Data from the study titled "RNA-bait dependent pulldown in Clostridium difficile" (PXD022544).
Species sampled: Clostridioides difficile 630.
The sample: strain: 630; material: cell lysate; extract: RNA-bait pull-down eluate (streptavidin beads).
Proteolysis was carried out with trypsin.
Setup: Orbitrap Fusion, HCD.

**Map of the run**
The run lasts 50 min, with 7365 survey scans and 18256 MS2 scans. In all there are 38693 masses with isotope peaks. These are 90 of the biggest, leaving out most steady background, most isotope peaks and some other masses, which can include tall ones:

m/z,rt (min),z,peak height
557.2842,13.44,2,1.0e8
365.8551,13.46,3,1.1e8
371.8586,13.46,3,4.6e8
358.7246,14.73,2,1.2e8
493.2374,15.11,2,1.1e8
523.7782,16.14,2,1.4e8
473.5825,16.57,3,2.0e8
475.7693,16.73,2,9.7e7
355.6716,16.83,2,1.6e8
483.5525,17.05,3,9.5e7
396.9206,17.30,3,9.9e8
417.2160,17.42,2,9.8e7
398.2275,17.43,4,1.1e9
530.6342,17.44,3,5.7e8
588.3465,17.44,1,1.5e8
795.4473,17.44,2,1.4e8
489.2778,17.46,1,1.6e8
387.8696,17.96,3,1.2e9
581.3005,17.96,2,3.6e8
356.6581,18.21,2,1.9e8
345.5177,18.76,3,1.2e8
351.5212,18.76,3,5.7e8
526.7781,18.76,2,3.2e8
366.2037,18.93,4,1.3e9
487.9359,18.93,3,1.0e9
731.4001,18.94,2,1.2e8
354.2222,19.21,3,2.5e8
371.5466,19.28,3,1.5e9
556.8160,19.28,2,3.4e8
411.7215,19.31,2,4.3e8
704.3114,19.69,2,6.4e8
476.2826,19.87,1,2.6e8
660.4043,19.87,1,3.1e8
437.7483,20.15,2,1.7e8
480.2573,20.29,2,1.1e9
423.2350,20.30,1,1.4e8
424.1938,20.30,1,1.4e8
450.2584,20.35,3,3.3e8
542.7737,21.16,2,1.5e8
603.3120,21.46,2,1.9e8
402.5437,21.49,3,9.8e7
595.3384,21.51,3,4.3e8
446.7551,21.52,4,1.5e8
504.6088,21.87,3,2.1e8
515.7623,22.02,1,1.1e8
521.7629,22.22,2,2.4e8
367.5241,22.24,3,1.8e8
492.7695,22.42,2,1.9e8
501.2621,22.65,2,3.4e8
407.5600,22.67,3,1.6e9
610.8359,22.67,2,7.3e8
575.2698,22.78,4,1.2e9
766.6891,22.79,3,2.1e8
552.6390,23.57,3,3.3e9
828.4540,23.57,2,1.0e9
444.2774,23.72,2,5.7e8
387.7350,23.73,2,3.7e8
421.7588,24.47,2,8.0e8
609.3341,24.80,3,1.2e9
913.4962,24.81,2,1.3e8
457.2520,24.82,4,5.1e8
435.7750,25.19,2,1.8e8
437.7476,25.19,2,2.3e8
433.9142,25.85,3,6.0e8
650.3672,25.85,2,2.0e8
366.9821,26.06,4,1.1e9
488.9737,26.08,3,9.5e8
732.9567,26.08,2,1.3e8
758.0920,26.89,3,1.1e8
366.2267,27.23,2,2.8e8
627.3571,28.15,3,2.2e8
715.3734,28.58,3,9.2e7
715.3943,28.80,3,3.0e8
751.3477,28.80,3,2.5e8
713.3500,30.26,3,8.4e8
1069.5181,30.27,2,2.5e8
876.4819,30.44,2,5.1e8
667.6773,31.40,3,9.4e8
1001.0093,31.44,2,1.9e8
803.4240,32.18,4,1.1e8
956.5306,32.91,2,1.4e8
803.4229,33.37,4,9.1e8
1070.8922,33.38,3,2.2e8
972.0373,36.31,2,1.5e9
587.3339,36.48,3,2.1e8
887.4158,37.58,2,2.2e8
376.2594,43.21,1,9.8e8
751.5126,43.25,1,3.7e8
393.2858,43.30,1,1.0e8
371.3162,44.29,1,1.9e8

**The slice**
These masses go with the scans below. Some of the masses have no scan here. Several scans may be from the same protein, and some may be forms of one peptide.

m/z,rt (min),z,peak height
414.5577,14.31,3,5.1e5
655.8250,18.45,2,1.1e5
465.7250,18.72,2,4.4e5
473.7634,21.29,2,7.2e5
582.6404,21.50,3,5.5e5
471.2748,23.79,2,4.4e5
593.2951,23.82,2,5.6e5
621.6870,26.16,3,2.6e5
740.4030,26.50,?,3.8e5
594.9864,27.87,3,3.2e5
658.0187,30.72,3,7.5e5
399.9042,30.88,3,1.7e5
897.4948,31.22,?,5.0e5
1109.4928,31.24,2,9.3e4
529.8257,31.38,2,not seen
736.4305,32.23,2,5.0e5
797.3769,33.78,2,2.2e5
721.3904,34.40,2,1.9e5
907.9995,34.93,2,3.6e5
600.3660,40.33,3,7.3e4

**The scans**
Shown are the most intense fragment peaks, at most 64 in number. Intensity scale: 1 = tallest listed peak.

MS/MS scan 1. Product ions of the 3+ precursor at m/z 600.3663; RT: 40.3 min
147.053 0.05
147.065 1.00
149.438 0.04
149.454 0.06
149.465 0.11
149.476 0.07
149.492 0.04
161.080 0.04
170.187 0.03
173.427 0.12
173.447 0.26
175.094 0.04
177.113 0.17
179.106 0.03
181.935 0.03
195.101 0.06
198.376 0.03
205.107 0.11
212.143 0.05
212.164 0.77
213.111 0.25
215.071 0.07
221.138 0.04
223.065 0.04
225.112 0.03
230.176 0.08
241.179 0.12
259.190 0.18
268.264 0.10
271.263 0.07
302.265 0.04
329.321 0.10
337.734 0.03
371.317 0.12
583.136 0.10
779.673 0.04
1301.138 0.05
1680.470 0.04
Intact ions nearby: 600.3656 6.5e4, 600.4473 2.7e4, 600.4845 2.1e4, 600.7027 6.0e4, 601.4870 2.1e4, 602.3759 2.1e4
Peptide candidates: not identified

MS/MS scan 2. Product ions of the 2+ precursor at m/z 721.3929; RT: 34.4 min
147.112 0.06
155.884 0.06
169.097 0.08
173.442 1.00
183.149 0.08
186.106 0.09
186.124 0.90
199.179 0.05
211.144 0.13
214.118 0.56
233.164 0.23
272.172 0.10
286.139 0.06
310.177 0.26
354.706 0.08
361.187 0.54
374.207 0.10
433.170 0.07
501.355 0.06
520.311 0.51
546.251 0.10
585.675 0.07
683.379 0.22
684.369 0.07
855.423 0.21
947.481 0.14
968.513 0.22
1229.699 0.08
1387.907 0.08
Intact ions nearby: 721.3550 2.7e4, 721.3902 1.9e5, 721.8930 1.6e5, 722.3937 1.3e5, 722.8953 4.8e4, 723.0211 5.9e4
Peptide candidates:
1. NVFIIGDYPIYK (near certain)
Source protein: Uncharacterized protein (CD630_31480, Q184Y4)
Identified fragments:
147.112 0.06 <y1>
155.884 0.06 <unassigned>
169.097 0.08 <unassigned>
173.442 1.00 <unassigned>
183.149 0.08 <internal-PI-CO>
186.106 0.09 <unassigned>
186.124 0.90 <a2>
199.179 0.05 <unassigned>
211.144 0.13 <internal-PI>
214.118 0.56 <b2>
233.164 0.23 <unassigned>
272.172 0.10 <unassigned>
286.139 0.06 <internal-IGD>
310.177 0.26 <y2>
354.706 0.08 <unassigned>
361.187 0.54 <b3>
374.207 0.10 <internal-YPI>
433.170 0.07 <internal-GDYP>
501.355 0.06 <unassigned>
520.311 0.51 <y4>
546.251 0.10 <unassigned>
585.675 0.07 <unassigned>
683.379 0.22 <y5>
684.369 0.07 <unassigned>
855.423 0.21 <y7>
947.481 0.14 <unassigned>
968.513 0.22 <y8>
1229.699 0.08 <unassigned>
1387.907 0.08 <unassigned>

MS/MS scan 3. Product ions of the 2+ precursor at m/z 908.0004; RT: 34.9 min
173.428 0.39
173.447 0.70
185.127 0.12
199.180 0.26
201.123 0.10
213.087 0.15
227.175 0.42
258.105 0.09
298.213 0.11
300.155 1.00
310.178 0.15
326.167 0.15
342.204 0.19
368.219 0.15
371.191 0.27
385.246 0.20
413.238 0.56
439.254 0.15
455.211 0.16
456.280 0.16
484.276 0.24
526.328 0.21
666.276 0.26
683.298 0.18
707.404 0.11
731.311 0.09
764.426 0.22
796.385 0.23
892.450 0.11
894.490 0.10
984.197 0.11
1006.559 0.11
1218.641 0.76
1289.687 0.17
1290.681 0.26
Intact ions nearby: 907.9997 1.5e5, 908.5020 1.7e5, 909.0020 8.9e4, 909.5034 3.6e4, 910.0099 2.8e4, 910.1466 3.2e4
Peptide candidates:
1. ADILLAPDIEGGNILYK (near certain)
Source protein: Phosphate butyryltransferase (ptb, Q18CK4)
Identified fragments:
173.428 0.39 <unassigned>
173.447 0.70 <unassigned>
185.127 0.12 <unassigned>
199.180 0.26 <unassigned>
201.123 0.10 <unassigned>
213.087 0.15 <unassigned>
227.175 0.42 <unassigned>
258.105 0.09 <unassigned>
298.213 0.11 <internal-LLA>
300.155 1.00 <b3>
310.178 0.15 <y2>
326.167 0.15 <unassigned>
342.204 0.19 <internal-DIL>
368.219 0.15 <unassigned>
371.191 0.27 <unassigned>
385.246 0.20 <a4>
413.238 0.56 <b4>
439.254 0.15 <unassigned>
455.211 0.16 <unassigned>
456.280 0.16 <unassigned>
484.276 0.24 <unassigned>
526.328 0.21 <b5>
666.276 0.26 <unassigned>
683.298 0.18 <unassigned>
707.404 0.11 <y6>
731.311 0.09 <unassigned>
764.426 0.22 <y7>
796.385 0.23 <unassigned>
892.450 0.11 <unassigned>
894.490 0.10 <unassigned>
984.197 0.11 <unassigned>
1006.559 0.11 <y9>
1218.641 0.76 <y11>
1289.687 0.17 <y12>
1290.681 0.26 <y12+i>

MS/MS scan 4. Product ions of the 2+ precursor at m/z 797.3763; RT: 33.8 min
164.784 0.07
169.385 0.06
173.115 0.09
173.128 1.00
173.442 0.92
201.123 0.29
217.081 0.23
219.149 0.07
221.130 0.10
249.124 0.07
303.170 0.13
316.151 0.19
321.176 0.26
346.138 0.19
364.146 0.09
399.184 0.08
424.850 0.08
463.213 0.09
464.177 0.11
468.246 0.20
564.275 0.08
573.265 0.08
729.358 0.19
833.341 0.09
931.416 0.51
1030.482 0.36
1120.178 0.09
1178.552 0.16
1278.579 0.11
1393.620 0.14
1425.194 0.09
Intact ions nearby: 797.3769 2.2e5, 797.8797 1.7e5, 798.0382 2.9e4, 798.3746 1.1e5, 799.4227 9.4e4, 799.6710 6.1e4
Peptide candidates:
1. SIDTFVSDNFFSSK (near certain)
Source protein: Uncharacterized protein (CD630_31480, Q184Y4)
Identified fragments:
164.784 0.07 <unassigned>
169.385 0.06 <unassigned>
173.115 0.09 <unassigned>
173.128 1.00 <a2>
173.442 0.92 <unassigned>
201.123 0.29 <b2>
217.081 0.23 <internal-DT>
219.149 0.07 <unassigned>
221.130 0.10 <internal-TF-CO>
249.124 0.07 <internal-TF>
303.170 0.13 <y3-H2O>
316.151 0.19 <b3>
321.176 0.26 <y3>
346.138 0.19 <unassigned>
364.146 0.09 <unassigned>
399.184 0.08 <b4-H2O>
424.850 0.08 <unassigned>
463.213 0.09 <unassigned>
464.177 0.11 <internal-SDNF>
468.246 0.20 <y4>
564.275 0.08 <unassigned>
573.265 0.08 <unassigned>
729.358 0.19 <y6>
833.341 0.09 <unassigned>
931.416 0.51 <y8>
1030.482 0.36 <y9>
1120.178 0.09 <unassigned>
1178.552 0.16 <unassigned>
1278.579 0.11 <unassigned>
1393.620 0.14 <y12>
1425.194 0.09 <unassigned>

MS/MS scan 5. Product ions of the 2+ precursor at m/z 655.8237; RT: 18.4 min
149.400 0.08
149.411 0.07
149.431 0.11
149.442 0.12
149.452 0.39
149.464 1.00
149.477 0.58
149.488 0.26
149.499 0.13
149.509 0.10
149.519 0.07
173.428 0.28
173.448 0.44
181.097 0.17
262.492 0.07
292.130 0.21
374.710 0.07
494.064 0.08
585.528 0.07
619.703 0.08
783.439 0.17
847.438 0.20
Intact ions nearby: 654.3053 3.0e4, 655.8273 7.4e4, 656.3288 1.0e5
Peptide candidates:
1. YQATPTQGM[Oxidation]VAK (toss-up)
Source protein: Phosphoribosylformylglycinamidine synthase (purL, Q18CW3), if the peptide is right
Identified fragments:
149.400 0.08 <unassigned>
149.411 0.07 <unassigned>
149.431 0.11 <unassigned>
149.442 0.12 <unassigned>
149.452 0.39 <unassigned>
149.464 1.00 <unassigned>
149.477 0.58 <unassigned>
149.488 0.26 <unassigned>
149.499 0.13 <unassigned>
149.509 0.10 <unassigned>
149.519 0.07 <unassigned>
173.428 0.28 <unassigned>
173.448 0.44 <unassigned>
181.097 0.17 <unassigned>
262.492 0.07 <unassigned>
292.130 0.21 <b2>
374.710 0.07 <unassigned>
494.064 0.08 <unassigned>
585.528 0.07 <unassigned>
619.703 0.08 <unassigned>
783.439 0.17 <y8-CH4SO>
847.438 0.20 <y8>

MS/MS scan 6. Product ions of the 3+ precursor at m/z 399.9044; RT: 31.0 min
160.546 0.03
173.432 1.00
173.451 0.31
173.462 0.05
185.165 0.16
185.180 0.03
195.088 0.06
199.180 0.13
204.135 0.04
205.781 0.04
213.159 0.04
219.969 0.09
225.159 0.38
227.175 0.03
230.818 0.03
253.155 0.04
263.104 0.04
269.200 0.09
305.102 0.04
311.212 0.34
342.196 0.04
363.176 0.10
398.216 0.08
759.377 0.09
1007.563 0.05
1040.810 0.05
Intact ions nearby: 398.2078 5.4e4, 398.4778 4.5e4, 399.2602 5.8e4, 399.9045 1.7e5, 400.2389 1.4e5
Peptide candidates:
1. VILIDFVGHGK (very likely)
Source protein: Alpha/beta hydrolase (CD630_21810, Q185W9)
Identified fragments:
160.546 0.03 <unassigned>
173.432 1.00 <unassigned>
173.451 0.31 <unassigned>
173.462 0.05 <unassigned>
185.165 0.16 <a2>
185.180 0.03 <unassigned>
195.088 0.06 <unassigned>
199.180 0.13 <unassigned>
204.135 0.04 <y2>
205.781 0.04 <unassigned>
213.159 0.04 <b2>
219.969 0.09 <unassigned>
225.159 0.38 <unassigned>
227.175 0.03 <unassigned>
230.818 0.03 <unassigned>
253.155 0.04 <unassigned>
263.104 0.04 <unassigned>
269.200 0.09 <unassigned>
305.102 0.04 <unassigned>
311.212 0.34 <unassigned>
342.196 0.04 <unassigned>
363.176 0.10 <unassigned>
398.216 0.08 <y4>
759.377 0.09 <y7>
1007.563 0.05 <unassigned>
1040.810 0.05 <unassigned>

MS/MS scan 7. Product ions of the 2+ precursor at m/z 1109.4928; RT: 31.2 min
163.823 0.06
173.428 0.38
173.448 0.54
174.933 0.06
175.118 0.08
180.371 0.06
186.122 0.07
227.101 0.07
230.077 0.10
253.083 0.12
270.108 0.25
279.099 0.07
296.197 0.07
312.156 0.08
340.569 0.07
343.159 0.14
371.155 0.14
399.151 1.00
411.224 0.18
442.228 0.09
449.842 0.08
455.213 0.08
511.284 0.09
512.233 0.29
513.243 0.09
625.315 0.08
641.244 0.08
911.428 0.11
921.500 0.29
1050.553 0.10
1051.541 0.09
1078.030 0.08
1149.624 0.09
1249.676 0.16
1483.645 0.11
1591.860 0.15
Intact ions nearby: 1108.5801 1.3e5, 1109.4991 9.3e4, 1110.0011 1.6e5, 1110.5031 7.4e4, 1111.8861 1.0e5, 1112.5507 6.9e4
Peptide candidates: unassigned

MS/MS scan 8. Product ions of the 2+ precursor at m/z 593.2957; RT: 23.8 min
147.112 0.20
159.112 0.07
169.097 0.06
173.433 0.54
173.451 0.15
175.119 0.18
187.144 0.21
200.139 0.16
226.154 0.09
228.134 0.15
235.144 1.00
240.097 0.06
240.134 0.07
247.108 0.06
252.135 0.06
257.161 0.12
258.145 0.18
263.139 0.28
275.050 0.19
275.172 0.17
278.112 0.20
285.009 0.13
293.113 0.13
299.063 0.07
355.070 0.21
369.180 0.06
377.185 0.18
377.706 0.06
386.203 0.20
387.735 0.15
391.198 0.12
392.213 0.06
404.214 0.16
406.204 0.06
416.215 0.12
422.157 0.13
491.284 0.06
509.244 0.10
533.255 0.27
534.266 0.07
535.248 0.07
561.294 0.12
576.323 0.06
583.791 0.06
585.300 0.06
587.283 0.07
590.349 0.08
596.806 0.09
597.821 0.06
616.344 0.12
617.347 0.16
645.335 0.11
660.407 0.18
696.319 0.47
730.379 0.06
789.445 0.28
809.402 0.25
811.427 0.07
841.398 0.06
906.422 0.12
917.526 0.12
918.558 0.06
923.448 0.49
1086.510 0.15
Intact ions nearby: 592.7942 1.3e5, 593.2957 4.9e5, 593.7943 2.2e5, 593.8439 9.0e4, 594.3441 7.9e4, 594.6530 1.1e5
Peptide candidates:
1. VYNLYEEQK (near certain)
Source protein: DNA 3'-5' helicase (CD630_07490, Q189U3)
Identified fragments:
147.112 0.20 <y1>
159.112 0.07 <unassigned>
169.097 0.06 <unassigned>
173.433 0.54 <unassigned>
173.451 0.15 <unassigned>
175.119 0.18 <unassigned>
187.144 0.21 <unassigned>
200.139 0.16 <internal-NL-CO>
226.154 0.09 <unassigned>
228.134 0.15 <internal-NL>
235.144 1.00 <a2>
240.097 0.06 <unassigned>
240.134 0.07 <unassigned>
247.108 0.06 <unassigned>
252.135 0.06 <unassigned>
257.161 0.12 <y2-H2O>
258.145 0.18 <y2-NH3>
263.139 0.28 <b2>
275.050 0.19 <unassigned>
275.172 0.17 <y2>
278.112 0.20 <internal-YN>
285.009 0.13 <unassigned>
293.113 0.13 <internal-YE>
299.063 0.07 <unassigned>
355.070 0.21 <unassigned>
369.180 0.06 <unassigned>
377.185 0.18 <b3>
377.706 0.06 <unassigned>
386.203 0.20 <y3-H2O>
387.735 0.15 <unassigned>
391.198 0.12 <internal-YNL>
392.213 0.06 <unassigned>
404.214 0.16 <y3>
406.204 0.06 <unassigned>
416.215 0.12 <unassigned>
422.157 0.13 <internal-YEE>
491.284 0.06 <unassigned>
509.244 0.10 <unassigned>
533.255 0.27 <y4>
534.266 0.07 <unassigned>
535.248 0.07 <y8-NH3²⁺>
561.294 0.12 <unassigned>
576.323 0.06 <unassigned>
583.791 0.06 <unassigned>
585.300 0.06 <unassigned>
587.283 0.07 <unassigned>
590.349 0.08 <unassigned>
596.806 0.09 <unassigned>
597.821 0.06 <unassigned>
616.344 0.12 <unassigned>
617.347 0.16 <unassigned>
645.335 0.11 <unassigned>
660.407 0.18 <unassigned>
696.319 0.47 <y5>
730.379 0.06 <unassigned>
789.445 0.28 <unassigned>
809.402 0.25 <y6>
811.427 0.07 <unassigned>
841.398 0.06 <unassigned>
906.422 0.12 <y7-NH3>
917.526 0.12 <unassigned>
918.558 0.06 <unassigned>
923.448 0.49 <y7>
1086.510 0.15 <y8>

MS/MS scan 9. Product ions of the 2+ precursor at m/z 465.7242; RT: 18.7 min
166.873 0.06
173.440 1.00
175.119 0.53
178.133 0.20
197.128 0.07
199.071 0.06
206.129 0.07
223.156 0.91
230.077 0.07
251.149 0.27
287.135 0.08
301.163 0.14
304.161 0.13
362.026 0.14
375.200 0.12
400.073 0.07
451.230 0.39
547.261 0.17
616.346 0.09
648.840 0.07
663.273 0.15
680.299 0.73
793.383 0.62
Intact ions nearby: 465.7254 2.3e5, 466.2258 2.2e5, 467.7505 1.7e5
Peptide candidates:
1. HINDFER (near certain)
Source protein: Uncharacterized protein (CD630_31480, Q184Y4)
Identified fragments:
166.873 0.06 <unassigned>
173.440 1.00 <unassigned>
175.119 0.53 <y1>
178.133 0.20 <unassigned>
197.128 0.07 <unassigned>
199.071 0.06 <unassigned>
206.129 0.07 <unassigned>
223.156 0.91 <a2>
230.077 0.07 <internal-ND>
251.149 0.27 <b2>
287.135 0.08 <y2-NH3>
301.163 0.14 <unassigned>
304.161 0.13 <y2>
362.026 0.14 <unassigned>
375.200 0.12 <unassigned>
400.073 0.07 <unassigned>
451.230 0.39 <y3>
547.261 0.17 <unassigned>
616.346 0.09 <unassigned>
648.840 0.07 <unassigned>
663.273 0.15 <y5-NH3>
680.299 0.73 <y5>
793.383 0.62 <y6>

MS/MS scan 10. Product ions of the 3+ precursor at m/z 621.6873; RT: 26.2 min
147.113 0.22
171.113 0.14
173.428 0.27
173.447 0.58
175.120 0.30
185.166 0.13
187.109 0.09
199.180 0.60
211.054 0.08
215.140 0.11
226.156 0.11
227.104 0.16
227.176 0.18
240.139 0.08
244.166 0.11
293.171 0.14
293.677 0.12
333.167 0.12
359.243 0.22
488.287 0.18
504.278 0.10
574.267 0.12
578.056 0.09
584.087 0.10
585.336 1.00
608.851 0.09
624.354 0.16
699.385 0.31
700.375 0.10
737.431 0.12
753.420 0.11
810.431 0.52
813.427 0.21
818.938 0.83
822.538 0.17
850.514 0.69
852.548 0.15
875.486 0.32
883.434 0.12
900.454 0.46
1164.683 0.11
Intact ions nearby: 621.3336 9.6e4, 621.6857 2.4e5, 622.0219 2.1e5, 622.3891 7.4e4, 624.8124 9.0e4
Peptide candidates:
1. IILRPQEISNNPEIAR (near certain)
Source protein: Succinyl-CoA:coenzyme A transferase (cat1, Q185L6)
Identified fragments:
147.113 0.22 <unassigned>
171.113 0.14 <unassigned>
173.428 0.27 <unassigned>
173.447 0.58 <unassigned>
175.120 0.30 <y1>
185.166 0.13 <unassigned>
187.109 0.09 <unassigned>
199.180 0.60 <a2>
211.054 0.08 <unassigned>
215.140 0.11 <unassigned>
226.156 0.11 <unassigned>
227.104 0.16 <internal-PE>
227.176 0.18 <b2>
240.139 0.08 <unassigned>
244.166 0.11 <unassigned>
293.171 0.14 <y5²⁺>
293.677 0.12 <unassigned>
333.167 0.12 <unassigned>
359.243 0.22 <y3>
488.287 0.18 <y4>
504.278 0.10 <unassigned>
574.267 0.12 <unassigned>
578.056 0.09 <unassigned>
584.087 0.10 <unassigned>
585.336 1.00 <y5>
608.851 0.09 <unassigned>
624.354 0.16 <unassigned>
699.385 0.31 <y6>
700.375 0.10 <unassigned>
737.431 0.12 <unassigned>
753.420 0.11 <unassigned>
810.431 0.52 <y14-NH3²⁺>
813.427 0.21 <y7>
818.938 0.83 <y14²⁺>
822.538 0.17 <unassigned>
850.514 0.69 <b7>
852.548 0.15 <unassigned>
875.486 0.32 <y15²⁺>
883.434 0.12 <y8-NH3>
900.454 0.46 <y8>
1164.683 0.11 <b10>

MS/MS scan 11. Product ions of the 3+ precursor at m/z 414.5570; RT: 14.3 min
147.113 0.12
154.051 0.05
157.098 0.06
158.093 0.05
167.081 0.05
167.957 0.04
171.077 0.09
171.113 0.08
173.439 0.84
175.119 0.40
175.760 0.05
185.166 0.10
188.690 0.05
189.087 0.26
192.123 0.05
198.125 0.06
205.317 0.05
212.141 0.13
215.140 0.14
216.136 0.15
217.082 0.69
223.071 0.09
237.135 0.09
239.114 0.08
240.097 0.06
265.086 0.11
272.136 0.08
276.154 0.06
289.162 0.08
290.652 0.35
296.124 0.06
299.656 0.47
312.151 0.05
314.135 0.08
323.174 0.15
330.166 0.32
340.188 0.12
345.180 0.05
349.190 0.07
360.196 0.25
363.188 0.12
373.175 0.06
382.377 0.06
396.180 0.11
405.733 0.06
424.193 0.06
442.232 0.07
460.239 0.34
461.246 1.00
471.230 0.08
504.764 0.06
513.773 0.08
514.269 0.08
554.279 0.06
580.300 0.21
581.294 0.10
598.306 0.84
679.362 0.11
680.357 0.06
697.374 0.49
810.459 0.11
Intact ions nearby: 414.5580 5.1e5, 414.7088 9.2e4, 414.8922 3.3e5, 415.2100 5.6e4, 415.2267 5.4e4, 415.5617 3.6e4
Peptide candidates:
1. SKSEIVHTANR (near certain)
Source protein: DNA 3'-5' helicase (CD630_07490, Q189U3)
Identified fragments:
147.113 0.12 <unassigned>
154.051 0.05 <unassigned>
157.098 0.06 <unassigned>
158.093 0.05 <y1-NH3>
167.081 0.05 <unassigned>
167.957 0.04 <unassigned>
171.077 0.09 <unassigned>
171.113 0.08 <unassigned>
173.439 0.84 <unassigned>
175.119 0.40 <y1>
175.760 0.05 <unassigned>
185.166 0.10 <unassigned>
188.690 0.05 <unassigned>
189.087 0.26 <internal-SE-CO>
192.123 0.05 <unassigned>
198.125 0.06 <b2-H2O>
205.317 0.05 <unassigned>
212.141 0.13 <unassigned>
215.140 0.14 <unassigned>
216.136 0.15 <b2>
217.082 0.69 <internal-SE>
223.071 0.09 <unassigned>
237.135 0.09 <internal-VH>
239.114 0.08 <internal-HT>
240.097 0.06 <unassigned>
265.086 0.11 <unassigned>
272.136 0.08 <y2-NH3>
276.154 0.06 <unassigned>
289.162 0.08 <y2>
290.652 0.35 <y5-H2O²⁺>
296.124 0.06 <unassigned>
299.656 0.47 <y5²⁺>
312.151 0.05 <unassigned>
314.135 0.08 <unassigned>
323.174 0.15 <unassigned>
330.166 0.32 <internal-SEI>
340.188 0.12 <y6-H2O²⁺>
345.180 0.05 <unassigned>
349.190 0.07 <y6²⁺>
360.196 0.25 <y3>
363.188 0.12 <unassigned>
373.175 0.06 <unassigned>
382.377 0.06 <unassigned>
396.180 0.11 <unassigned>
405.733 0.06 <y7²⁺>
424.193 0.06 <internal-HTAN>
442.232 0.07 <unassigned>
460.239 0.34 <unassigned>
461.246 1.00 <y4>
471.230 0.08 <unassigned>
504.764 0.06 <y9-H2O²⁺>
513.773 0.08 <y9²⁺>
514.269 0.08 <unassigned>
554.279 0.06 <unassigned>
580.300 0.21 <y5-H2O>
581.294 0.10 <unassigned>
598.306 0.84 <y5>
679.362 0.11 <y6-H2O>
680.357 0.06 <unassigned>
697.374 0.49 <y6>
810.459 0.11 <y7>

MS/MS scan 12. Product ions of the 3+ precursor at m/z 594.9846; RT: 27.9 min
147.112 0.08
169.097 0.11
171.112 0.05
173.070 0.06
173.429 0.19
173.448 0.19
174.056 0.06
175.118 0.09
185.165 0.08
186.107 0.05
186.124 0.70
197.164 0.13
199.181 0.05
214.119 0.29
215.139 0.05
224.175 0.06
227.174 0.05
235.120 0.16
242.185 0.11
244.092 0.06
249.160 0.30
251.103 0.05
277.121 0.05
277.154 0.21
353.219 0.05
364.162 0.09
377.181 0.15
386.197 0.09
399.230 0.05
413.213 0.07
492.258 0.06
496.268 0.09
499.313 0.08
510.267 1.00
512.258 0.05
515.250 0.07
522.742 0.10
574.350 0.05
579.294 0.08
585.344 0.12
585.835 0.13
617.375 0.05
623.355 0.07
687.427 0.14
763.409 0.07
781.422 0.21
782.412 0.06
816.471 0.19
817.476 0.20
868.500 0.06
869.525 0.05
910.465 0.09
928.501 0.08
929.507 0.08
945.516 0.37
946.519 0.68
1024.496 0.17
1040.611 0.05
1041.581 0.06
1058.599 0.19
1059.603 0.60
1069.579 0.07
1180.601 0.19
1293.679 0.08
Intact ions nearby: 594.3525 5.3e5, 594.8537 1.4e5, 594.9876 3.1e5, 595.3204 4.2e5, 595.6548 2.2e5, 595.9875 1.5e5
Peptide candidates:
1. NVYIIGVNEGTIPHEK (near certain)
Source protein: DNA 3'-5' helicase (CD630_07490, Q189U3)
Identified fragments:
147.112 0.08 <y1>
169.097 0.11 <unassigned>
171.112 0.05 <unassigned>
173.070 0.06 <unassigned>
173.429 0.19 <unassigned>
173.448 0.19 <unassigned>
174.056 0.06 <unassigned>
175.118 0.09 <unassigned>
185.165 0.08 <unassigned>
186.107 0.05 <unassigned>
186.124 0.70 <a2>
197.164 0.13 <unassigned>
199.181 0.05 <unassigned>
214.119 0.29 <b2>
215.139 0.05 <unassigned>
224.175 0.06 <unassigned>
227.174 0.05 <unassigned>
235.120 0.16 <unassigned>
242.185 0.11 <unassigned>
244.092 0.06 <unassigned>
249.160 0.30 <unassigned>
251.103 0.05 <unassigned>
277.121 0.05 <unassigned>
277.154 0.21 <unassigned>
353.219 0.05 <unassigned>
364.162 0.09 <internal-PHE>
377.181 0.15 <b3>
386.197 0.09 <unassigned>
399.230 0.05 <unassigned>
413.213 0.07 <y3>
492.258 0.06 <y4-H2O>
496.268 0.09 <unassigned>
499.313 0.08 <unassigned>
510.267 1.00 <y4>
512.258 0.05 <unassigned>
515.250 0.07 <unassigned>
522.742 0.10 <unassigned>
574.350 0.05 <unassigned>
579.294 0.08 <unassigned>
585.344 0.12 <b5-H2O>
585.835 0.13 <unassigned>
617.375 0.05 <unassigned>
623.355 0.07 <y5>
687.427 0.14 <unassigned>
763.409 0.07 <y7-H2O>
781.422 0.21 <y7>
782.412 0.06 <unassigned>
816.471 0.19 <unassigned>
817.476 0.20 <unassigned>
868.500 0.06 <unassigned>
869.525 0.05 <unassigned>
910.465 0.09 <y8>
928.501 0.08 <unassigned>
929.507 0.08 <unassigned>
945.516 0.37 <unassigned>
946.519 0.68 <unassigned>
1024.496 0.17 <y9>
1040.611 0.05 <unassigned>
1041.581 0.06 <unassigned>
1058.599 0.19 <unassigned>
1059.603 0.60 <unassigned>
1069.579 0.07 <unassigned>
1180.601 0.19 <y11>
1293.679 0.08 <y12>

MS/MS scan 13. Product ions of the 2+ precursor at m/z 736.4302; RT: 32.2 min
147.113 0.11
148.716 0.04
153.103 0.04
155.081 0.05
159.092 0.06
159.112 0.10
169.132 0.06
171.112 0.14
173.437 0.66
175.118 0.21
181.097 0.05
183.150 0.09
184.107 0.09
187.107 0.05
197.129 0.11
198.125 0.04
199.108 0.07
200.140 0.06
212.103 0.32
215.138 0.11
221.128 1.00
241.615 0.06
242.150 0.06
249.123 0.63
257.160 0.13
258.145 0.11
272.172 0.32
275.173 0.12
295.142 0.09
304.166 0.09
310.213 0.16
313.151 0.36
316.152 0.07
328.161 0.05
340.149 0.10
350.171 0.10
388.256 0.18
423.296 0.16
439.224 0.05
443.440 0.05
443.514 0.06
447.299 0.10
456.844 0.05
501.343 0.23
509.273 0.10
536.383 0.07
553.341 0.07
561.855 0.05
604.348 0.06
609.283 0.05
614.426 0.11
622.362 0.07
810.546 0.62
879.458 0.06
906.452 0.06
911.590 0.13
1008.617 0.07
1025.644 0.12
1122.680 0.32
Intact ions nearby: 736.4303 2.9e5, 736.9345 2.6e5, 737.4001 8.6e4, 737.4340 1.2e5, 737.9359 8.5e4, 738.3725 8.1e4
Peptide candidates:
1. TFTPNTPVILLQK (near certain)
Source protein: Uncharacterized protein (CD630_31480, Q184Y4)
Identified fragments:
147.113 0.11 <y1>
148.716 0.04 <unassigned>
153.103 0.04 <unassigned>
155.081 0.05 <unassigned>
159.092 0.06 <unassigned>
159.112 0.10 <unassigned>
169.132 0.06 <internal-PV-CO>
171.112 0.14 <internal-TP-CO>
173.437 0.66 <unassigned>
175.118 0.21 <unassigned>
181.097 0.05 <internal-TP-H2O>
183.150 0.09 <unassigned>
184.107 0.09 <internal-PN-CO>
187.107 0.05 <unassigned>
197.129 0.11 <internal-PV>
198.125 0.04 <unassigned>
199.108 0.07 <internal-TP>
200.140 0.06 <unassigned>
212.103 0.32 <internal-PN>
215.138 0.11 <unassigned>
221.128 1.00 <a2>
241.615 0.06 <unassigned>
242.150 0.06 <internal-LQ>
249.123 0.63 <b2>
257.160 0.13 <y2-H2O>
258.145 0.11 <y2-NH3>
272.172 0.32 <unassigned>
275.173 0.12 <y2>
295.142 0.09 <internal-TPN-H2O>
304.166 0.09 <unassigned>
310.213 0.16 <internal-PVI>
313.151 0.36 <internal-TPN>
316.152 0.07 <unassigned>
328.161 0.05 <unassigned>
340.149 0.10 <unassigned>
350.171 0.10 <b3>
388.256 0.18 <y3>
423.296 0.16 <internal-PVIL>
439.224 0.05 <unassigned>
443.440 0.05 <unassigned>
443.514 0.06 <unassigned>
447.299 0.10 <y8-H2O²⁺>
456.844 0.05 <unassigned>
501.343 0.23 <y4>
509.273 0.10 <internal-PNTPV>
536.383 0.07 <internal-PVILL>
553.341 0.07 <y10-NH3²⁺>
561.855 0.05 <y10²⁺>
604.348 0.06 <unassigned>
609.283 0.05 <unassigned>
614.426 0.11 <y5>
622.362 0.07 <internal-PNTPVI>
810.546 0.62 <y7>
879.458 0.06 <unassigned>
906.452 0.06 <unassigned>
911.590 0.13 <y8>
1008.617 0.07 <y9-NH3>
1025.644 0.12 <y9>
1122.680 0.32 <y10>

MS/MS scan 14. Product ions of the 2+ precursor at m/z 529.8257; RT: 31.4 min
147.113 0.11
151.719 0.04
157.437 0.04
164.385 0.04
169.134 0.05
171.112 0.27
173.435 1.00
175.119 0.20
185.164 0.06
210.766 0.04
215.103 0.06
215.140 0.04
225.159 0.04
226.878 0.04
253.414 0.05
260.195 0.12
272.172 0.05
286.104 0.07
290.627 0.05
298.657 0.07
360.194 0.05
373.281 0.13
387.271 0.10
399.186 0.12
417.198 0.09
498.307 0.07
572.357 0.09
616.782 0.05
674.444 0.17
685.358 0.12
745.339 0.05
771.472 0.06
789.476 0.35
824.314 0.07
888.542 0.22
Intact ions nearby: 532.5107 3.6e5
Peptide candidates:
1. GLVDTSIILK (near certain)
Source protein: Phosphate butyryltransferase (ptb, Q18CK4)
Identified fragments:
147.113 0.11 <y1>
151.719 0.04 <unassigned>
157.437 0.04 <unassigned>
164.385 0.04 <unassigned>
169.134 0.05 <unassigned>
171.112 0.27 <b2>
173.435 1.00 <unassigned>
175.119 0.20 <unassigned>
185.164 0.06 <unassigned>
210.766 0.04 <unassigned>
215.103 0.06 <unassigned>
215.140 0.04 <unassigned>
225.159 0.04 <unassigned>
226.878 0.04 <unassigned>
253.414 0.05 <unassigned>
260.195 0.12 <y2>
272.172 0.05 <unassigned>
286.104 0.07 <unassigned>
290.627 0.05 <unassigned>
298.657 0.07 <unassigned>
360.194 0.05 <unassigned>
373.281 0.13 <y3>
387.271 0.10 <unassigned>
399.186 0.12 <unassigned>
417.198 0.09 <internal-DTSI>
498.307 0.07 <unassigned>
572.357 0.09 <unassigned>
616.782 0.05 <unassigned>
674.444 0.17 <y6>
685.358 0.12 <unassigned>
745.339 0.05 <unassigned>
771.472 0.06 <y7-H2O>
789.476 0.35 <y7>
824.314 0.07 <unassigned>
888.542 0.22 <y8>

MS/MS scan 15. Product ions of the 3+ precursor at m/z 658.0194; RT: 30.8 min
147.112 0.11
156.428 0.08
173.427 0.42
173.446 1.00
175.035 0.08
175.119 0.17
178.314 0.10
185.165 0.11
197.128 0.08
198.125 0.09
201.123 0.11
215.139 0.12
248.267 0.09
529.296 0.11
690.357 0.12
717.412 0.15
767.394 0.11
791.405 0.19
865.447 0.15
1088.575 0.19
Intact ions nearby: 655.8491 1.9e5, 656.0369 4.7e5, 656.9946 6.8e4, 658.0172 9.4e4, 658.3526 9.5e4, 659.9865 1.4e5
Peptide candidates: none found

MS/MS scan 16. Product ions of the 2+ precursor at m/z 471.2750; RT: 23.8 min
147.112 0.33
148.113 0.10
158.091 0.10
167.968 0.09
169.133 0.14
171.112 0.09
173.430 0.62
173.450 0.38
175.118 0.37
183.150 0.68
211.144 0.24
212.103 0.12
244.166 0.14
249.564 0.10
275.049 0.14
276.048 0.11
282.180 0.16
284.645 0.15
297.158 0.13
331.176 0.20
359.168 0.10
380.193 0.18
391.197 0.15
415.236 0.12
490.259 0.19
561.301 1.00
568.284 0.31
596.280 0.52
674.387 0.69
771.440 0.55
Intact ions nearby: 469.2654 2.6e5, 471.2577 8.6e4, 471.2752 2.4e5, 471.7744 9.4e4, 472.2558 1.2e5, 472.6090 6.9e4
Peptide candidates:
1. AVPLAVSER (near certain)
Source protein: Succinyl-CoA:coenzyme A transferase (cat1, Q185L6)
Identified fragments:
147.112 0.33 <unassigned>
148.113 0.10 <unassigned>
158.091 0.10 <y1-NH3>
167.968 0.09 <unassigned>
169.133 0.14 <unassigned>
171.112 0.09 <b2>
173.430 0.62 <unassigned>
173.450 0.38 <unassigned>
175.118 0.37 <y1>
183.150 0.68 <unassigned>
211.144 0.24 <unassigned>
212.103 0.12 <unassigned>
244.166 0.14 <unassigned>
249.564 0.10 <unassigned>
275.049 0.14 <unassigned>
276.048 0.11 <unassigned>
282.180 0.16 <internal-PLA>
284.645 0.15 <unassigned>
297.158 0.13 <unassigned>
331.176 0.20 <unassigned>
359.168 0.10 <unassigned>
380.193 0.18 <unassigned>
391.197 0.15 <y3>
415.236 0.12 <unassigned>
490.259 0.19 <y4>
561.301 1.00 <y5>
568.284 0.31 <unassigned>
596.280 0.52 <unassigned>
674.387 0.69 <y6>
771.440 0.55 <y7>

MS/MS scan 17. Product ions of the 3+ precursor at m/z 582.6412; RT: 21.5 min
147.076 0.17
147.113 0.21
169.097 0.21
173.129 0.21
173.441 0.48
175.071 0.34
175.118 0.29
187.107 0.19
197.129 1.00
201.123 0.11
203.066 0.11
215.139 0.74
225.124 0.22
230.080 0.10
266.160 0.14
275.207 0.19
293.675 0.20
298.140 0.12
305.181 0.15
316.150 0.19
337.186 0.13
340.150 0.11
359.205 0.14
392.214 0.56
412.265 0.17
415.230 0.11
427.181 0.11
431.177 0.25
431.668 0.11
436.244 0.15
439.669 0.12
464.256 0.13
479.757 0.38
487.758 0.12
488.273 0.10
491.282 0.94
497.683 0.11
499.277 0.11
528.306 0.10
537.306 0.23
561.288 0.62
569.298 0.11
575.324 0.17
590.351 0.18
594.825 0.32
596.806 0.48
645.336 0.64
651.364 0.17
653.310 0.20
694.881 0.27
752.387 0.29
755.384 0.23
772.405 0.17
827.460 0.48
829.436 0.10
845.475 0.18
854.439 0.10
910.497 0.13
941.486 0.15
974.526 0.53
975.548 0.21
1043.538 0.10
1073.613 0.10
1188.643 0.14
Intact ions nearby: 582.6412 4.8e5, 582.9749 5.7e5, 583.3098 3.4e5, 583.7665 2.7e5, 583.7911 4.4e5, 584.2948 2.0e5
Peptide candidates:
1. EIDSIDVGDKVYHKK (near certain)
Source protein: DNA 3'-5' helicase (CD630_07490, Q189U3)
Identified fragments:
147.076 0.17 <unassigned>
147.113 0.21 <y1>
169.097 0.21 <unassigned>
173.129 0.21 <unassigned>
173.441 0.48 <unassigned>
175.071 0.34 <unassigned>
175.118 0.29 <unassigned>
187.107 0.19 <unassigned>
197.129 1.00 <unassigned>
201.123 0.11 <unassigned>
203.066 0.11 <unassigned>
215.139 0.74 <a2>
225.124 0.22 <b2-H2O>
230.080 0.10 <unassigned>
266.160 0.14 <unassigned>
275.207 0.19 <y2>
293.675 0.20 <unassigned>
298.140 0.12 <internal-IDS-H2O>
305.181 0.15 <unassigned>
316.150 0.19 <internal-IDS>
337.186 0.13 <unassigned>
340.150 0.11 <b3-H2O>
359.205 0.14 <unassigned>
392.214 0.56 <unassigned>
412.265 0.17 <y3>
415.230 0.11 <unassigned>
427.181 0.11 <b4-H2O>
431.177 0.25 <internal-DSID>
431.668 0.11 <unassigned>
436.244 0.15 <unassigned>
439.669 0.12 <unassigned>
464.256 0.13 <unassigned>
479.757 0.38 <unassigned>
487.758 0.12 <unassigned>
488.273 0.10 <unassigned>
491.282 0.94 <unassigned>
497.683 0.11 <unassigned>
499.277 0.11 <unassigned>
528.306 0.10 <y9-H2O²⁺>
537.306 0.23 <y9²⁺>
561.288 0.62 <unassigned>
569.298 0.11 <unassigned>
575.324 0.17 <y4>
590.351 0.18 <unassigned>
594.825 0.32 <y10²⁺>
596.806 0.48 <unassigned>
645.336 0.64 <unassigned>
651.364 0.17 <y11²⁺>
653.310 0.20 <unassigned>
694.881 0.27 <y12²⁺>
752.387 0.29 <y13²⁺>
755.384 0.23 <unassigned>
772.405 0.17 <unassigned>
827.460 0.48 <unassigned>
829.436 0.10 <unassigned>
845.475 0.18 <unassigned>
854.439 0.10 <unassigned>
910.497 0.13 <unassigned>
941.486 0.15 <unassigned>
974.526 0.53 <y8>
975.548 0.21 <unassigned>
1043.538 0.10 <unassigned>
1073.613 0.10 <y9>
1188.643 0.14 <y10>

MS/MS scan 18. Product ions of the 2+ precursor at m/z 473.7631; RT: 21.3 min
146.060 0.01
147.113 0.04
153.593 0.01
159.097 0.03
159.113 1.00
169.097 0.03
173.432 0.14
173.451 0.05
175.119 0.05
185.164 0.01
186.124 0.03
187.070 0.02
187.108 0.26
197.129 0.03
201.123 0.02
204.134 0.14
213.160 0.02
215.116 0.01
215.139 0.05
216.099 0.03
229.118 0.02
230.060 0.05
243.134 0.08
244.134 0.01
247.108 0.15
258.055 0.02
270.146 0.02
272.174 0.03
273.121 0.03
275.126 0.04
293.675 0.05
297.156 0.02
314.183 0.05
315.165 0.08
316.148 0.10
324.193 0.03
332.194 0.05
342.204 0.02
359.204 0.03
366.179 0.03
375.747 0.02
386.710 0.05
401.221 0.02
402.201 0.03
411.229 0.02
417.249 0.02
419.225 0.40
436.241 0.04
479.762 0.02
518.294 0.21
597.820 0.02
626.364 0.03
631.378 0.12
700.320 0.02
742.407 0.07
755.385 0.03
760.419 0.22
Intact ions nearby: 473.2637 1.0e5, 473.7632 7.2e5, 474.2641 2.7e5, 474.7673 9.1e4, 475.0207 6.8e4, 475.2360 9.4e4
Peptide candidates:
1. SVELVSQGK (near certain)
Source protein: Phosphate butyryltransferase (ptb, Q18CK4)
Identified fragments:
146.060 0.01 <unassigned>
147.113 0.04 <y1>
153.593 0.01 <unassigned>
159.097 0.03 <unassigned>
159.113 1.00 <a2>
169.097 0.03 <b2-H2O>
173.432 0.14 <unassigned>
173.451 0.05 <unassigned>
175.119 0.05 <unassigned>
185.164 0.01 <internal-LV-CO>
186.124 0.03 <y2-H2O>
187.070 0.02 <unassigned>
187.108 0.26 <b2>
197.129 0.03 <unassigned>
201.123 0.02 <internal-VE-CO>
204.134 0.14 <y2>
213.160 0.02 <internal-LV>
215.116 0.01 <unassigned>
215.139 0.05 <internal-EL-CO>
216.099 0.03 <internal-SQ>
229.118 0.02 <internal-VE>
230.060 0.05 <unassigned>
243.134 0.08 <internal-EL>
244.134 0.01 <unassigned>
247.108 0.15 <unassigned>
258.055 0.02 <unassigned>
270.146 0.02 <unassigned>
272.174 0.03 <unassigned>
273.121 0.03 <internal-SQG>
275.126 0.04 <unassigned>
293.675 0.05 <unassigned>
297.156 0.02 <unassigned>
314.183 0.05 <y3-H2O>
315.165 0.08 <y3-NH3>
316.148 0.10 <b3>
324.193 0.03 <internal-VEL-H2O>
332.194 0.05 <y3>
342.204 0.02 <internal-VEL>
359.204 0.03 <unassigned>
366.179 0.03 <unassigned>
375.747 0.02 <unassigned>
386.710 0.05 <unassigned>
401.221 0.02 <unassigned>
402.201 0.03 <y4-NH3>
411.229 0.02 <unassigned>
417.249 0.02 <unassigned>
419.225 0.40 <y4>
436.241 0.04 <unassigned>
479.762 0.02 <unassigned>
518.294 0.21 <y5>
597.820 0.02 <unassigned>
626.364 0.03 <unassigned>
631.378 0.12 <y6>
700.320 0.02 <unassigned>
742.407 0.07 <y7-H2O>
755.385 0.03 <unassigned>
760.419 0.22 <y7>

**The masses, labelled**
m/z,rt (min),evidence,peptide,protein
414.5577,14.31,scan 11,SKSEIVHTANR,DNA 3'-5' helicase (Q189U3)
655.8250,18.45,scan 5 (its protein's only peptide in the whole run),YQATPTQGM[Oxidation]VAK (uncertain),"purL, if the peptide is right (rests on one peptide)"
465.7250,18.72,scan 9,HINDFER,Uncharacterized protein (Q184Y4)
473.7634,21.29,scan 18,SVELVSQGK,ptb
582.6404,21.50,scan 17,EIDSIDVGDKVYHKK,DNA 3'-5' helicase (Q189U3)
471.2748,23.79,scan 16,AVPLAVSER,cat1
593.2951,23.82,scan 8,VYNLYEEQK,DNA 3'-5' helicase (Q189U3)
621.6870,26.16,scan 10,IILRPQEISNNPEIAR,cat1
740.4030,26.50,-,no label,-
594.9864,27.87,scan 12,NVYIIGVNEGTIPHEK,DNA 3'-5' helicase (Q189U3)
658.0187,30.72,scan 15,no label,-
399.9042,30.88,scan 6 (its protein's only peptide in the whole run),VILIDFVGHGK,Alpha/beta hydrolase (Q185W9) (rests on one peptide)
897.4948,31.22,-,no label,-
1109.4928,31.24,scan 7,no label,-
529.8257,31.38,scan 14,GLVDTSIILK,ptb
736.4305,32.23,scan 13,TFTPNTPVILLQK,Uncharacterized protein (Q184Y4)
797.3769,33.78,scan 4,SIDTFVSDNFFSSK,Uncharacterized protein (Q184Y4)
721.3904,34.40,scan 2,NVFIIGDYPIYK,Uncharacterized protein (Q184Y4)
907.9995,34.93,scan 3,ADILLAPDIEGGNILYK,ptb
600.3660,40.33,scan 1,no label,-

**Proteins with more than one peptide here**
- Scans 2, 4, 9 and 13: 4 peptides of Uncharacterized protein (CD630_31480, Q184Y4). These scans cover residues 253-271, 468-480 and 806-819 of its 872 residues.
- Scans 3, 14 and 18: 3 peptides of Phosphate butyryltransferase (ptb, Q18CK4). These scans cover residues 82-90, 97-106 and 237-253 of its 300 residues.
- Scans 8, 11, 12 and 17: 4 peptides of DNA 3'-5' helicase (CD630_07490, Q189U3). These scans cover residues 176-184, 288-298, 559-574 and 635-649 of its 688 residues.
- Scans 10 and 16: 2 peptides of Succinyl-CoA:coenzyme A transferase (cat1, Q185L6). These scans cover residues 52-60 and 341-356 of its 514 residues.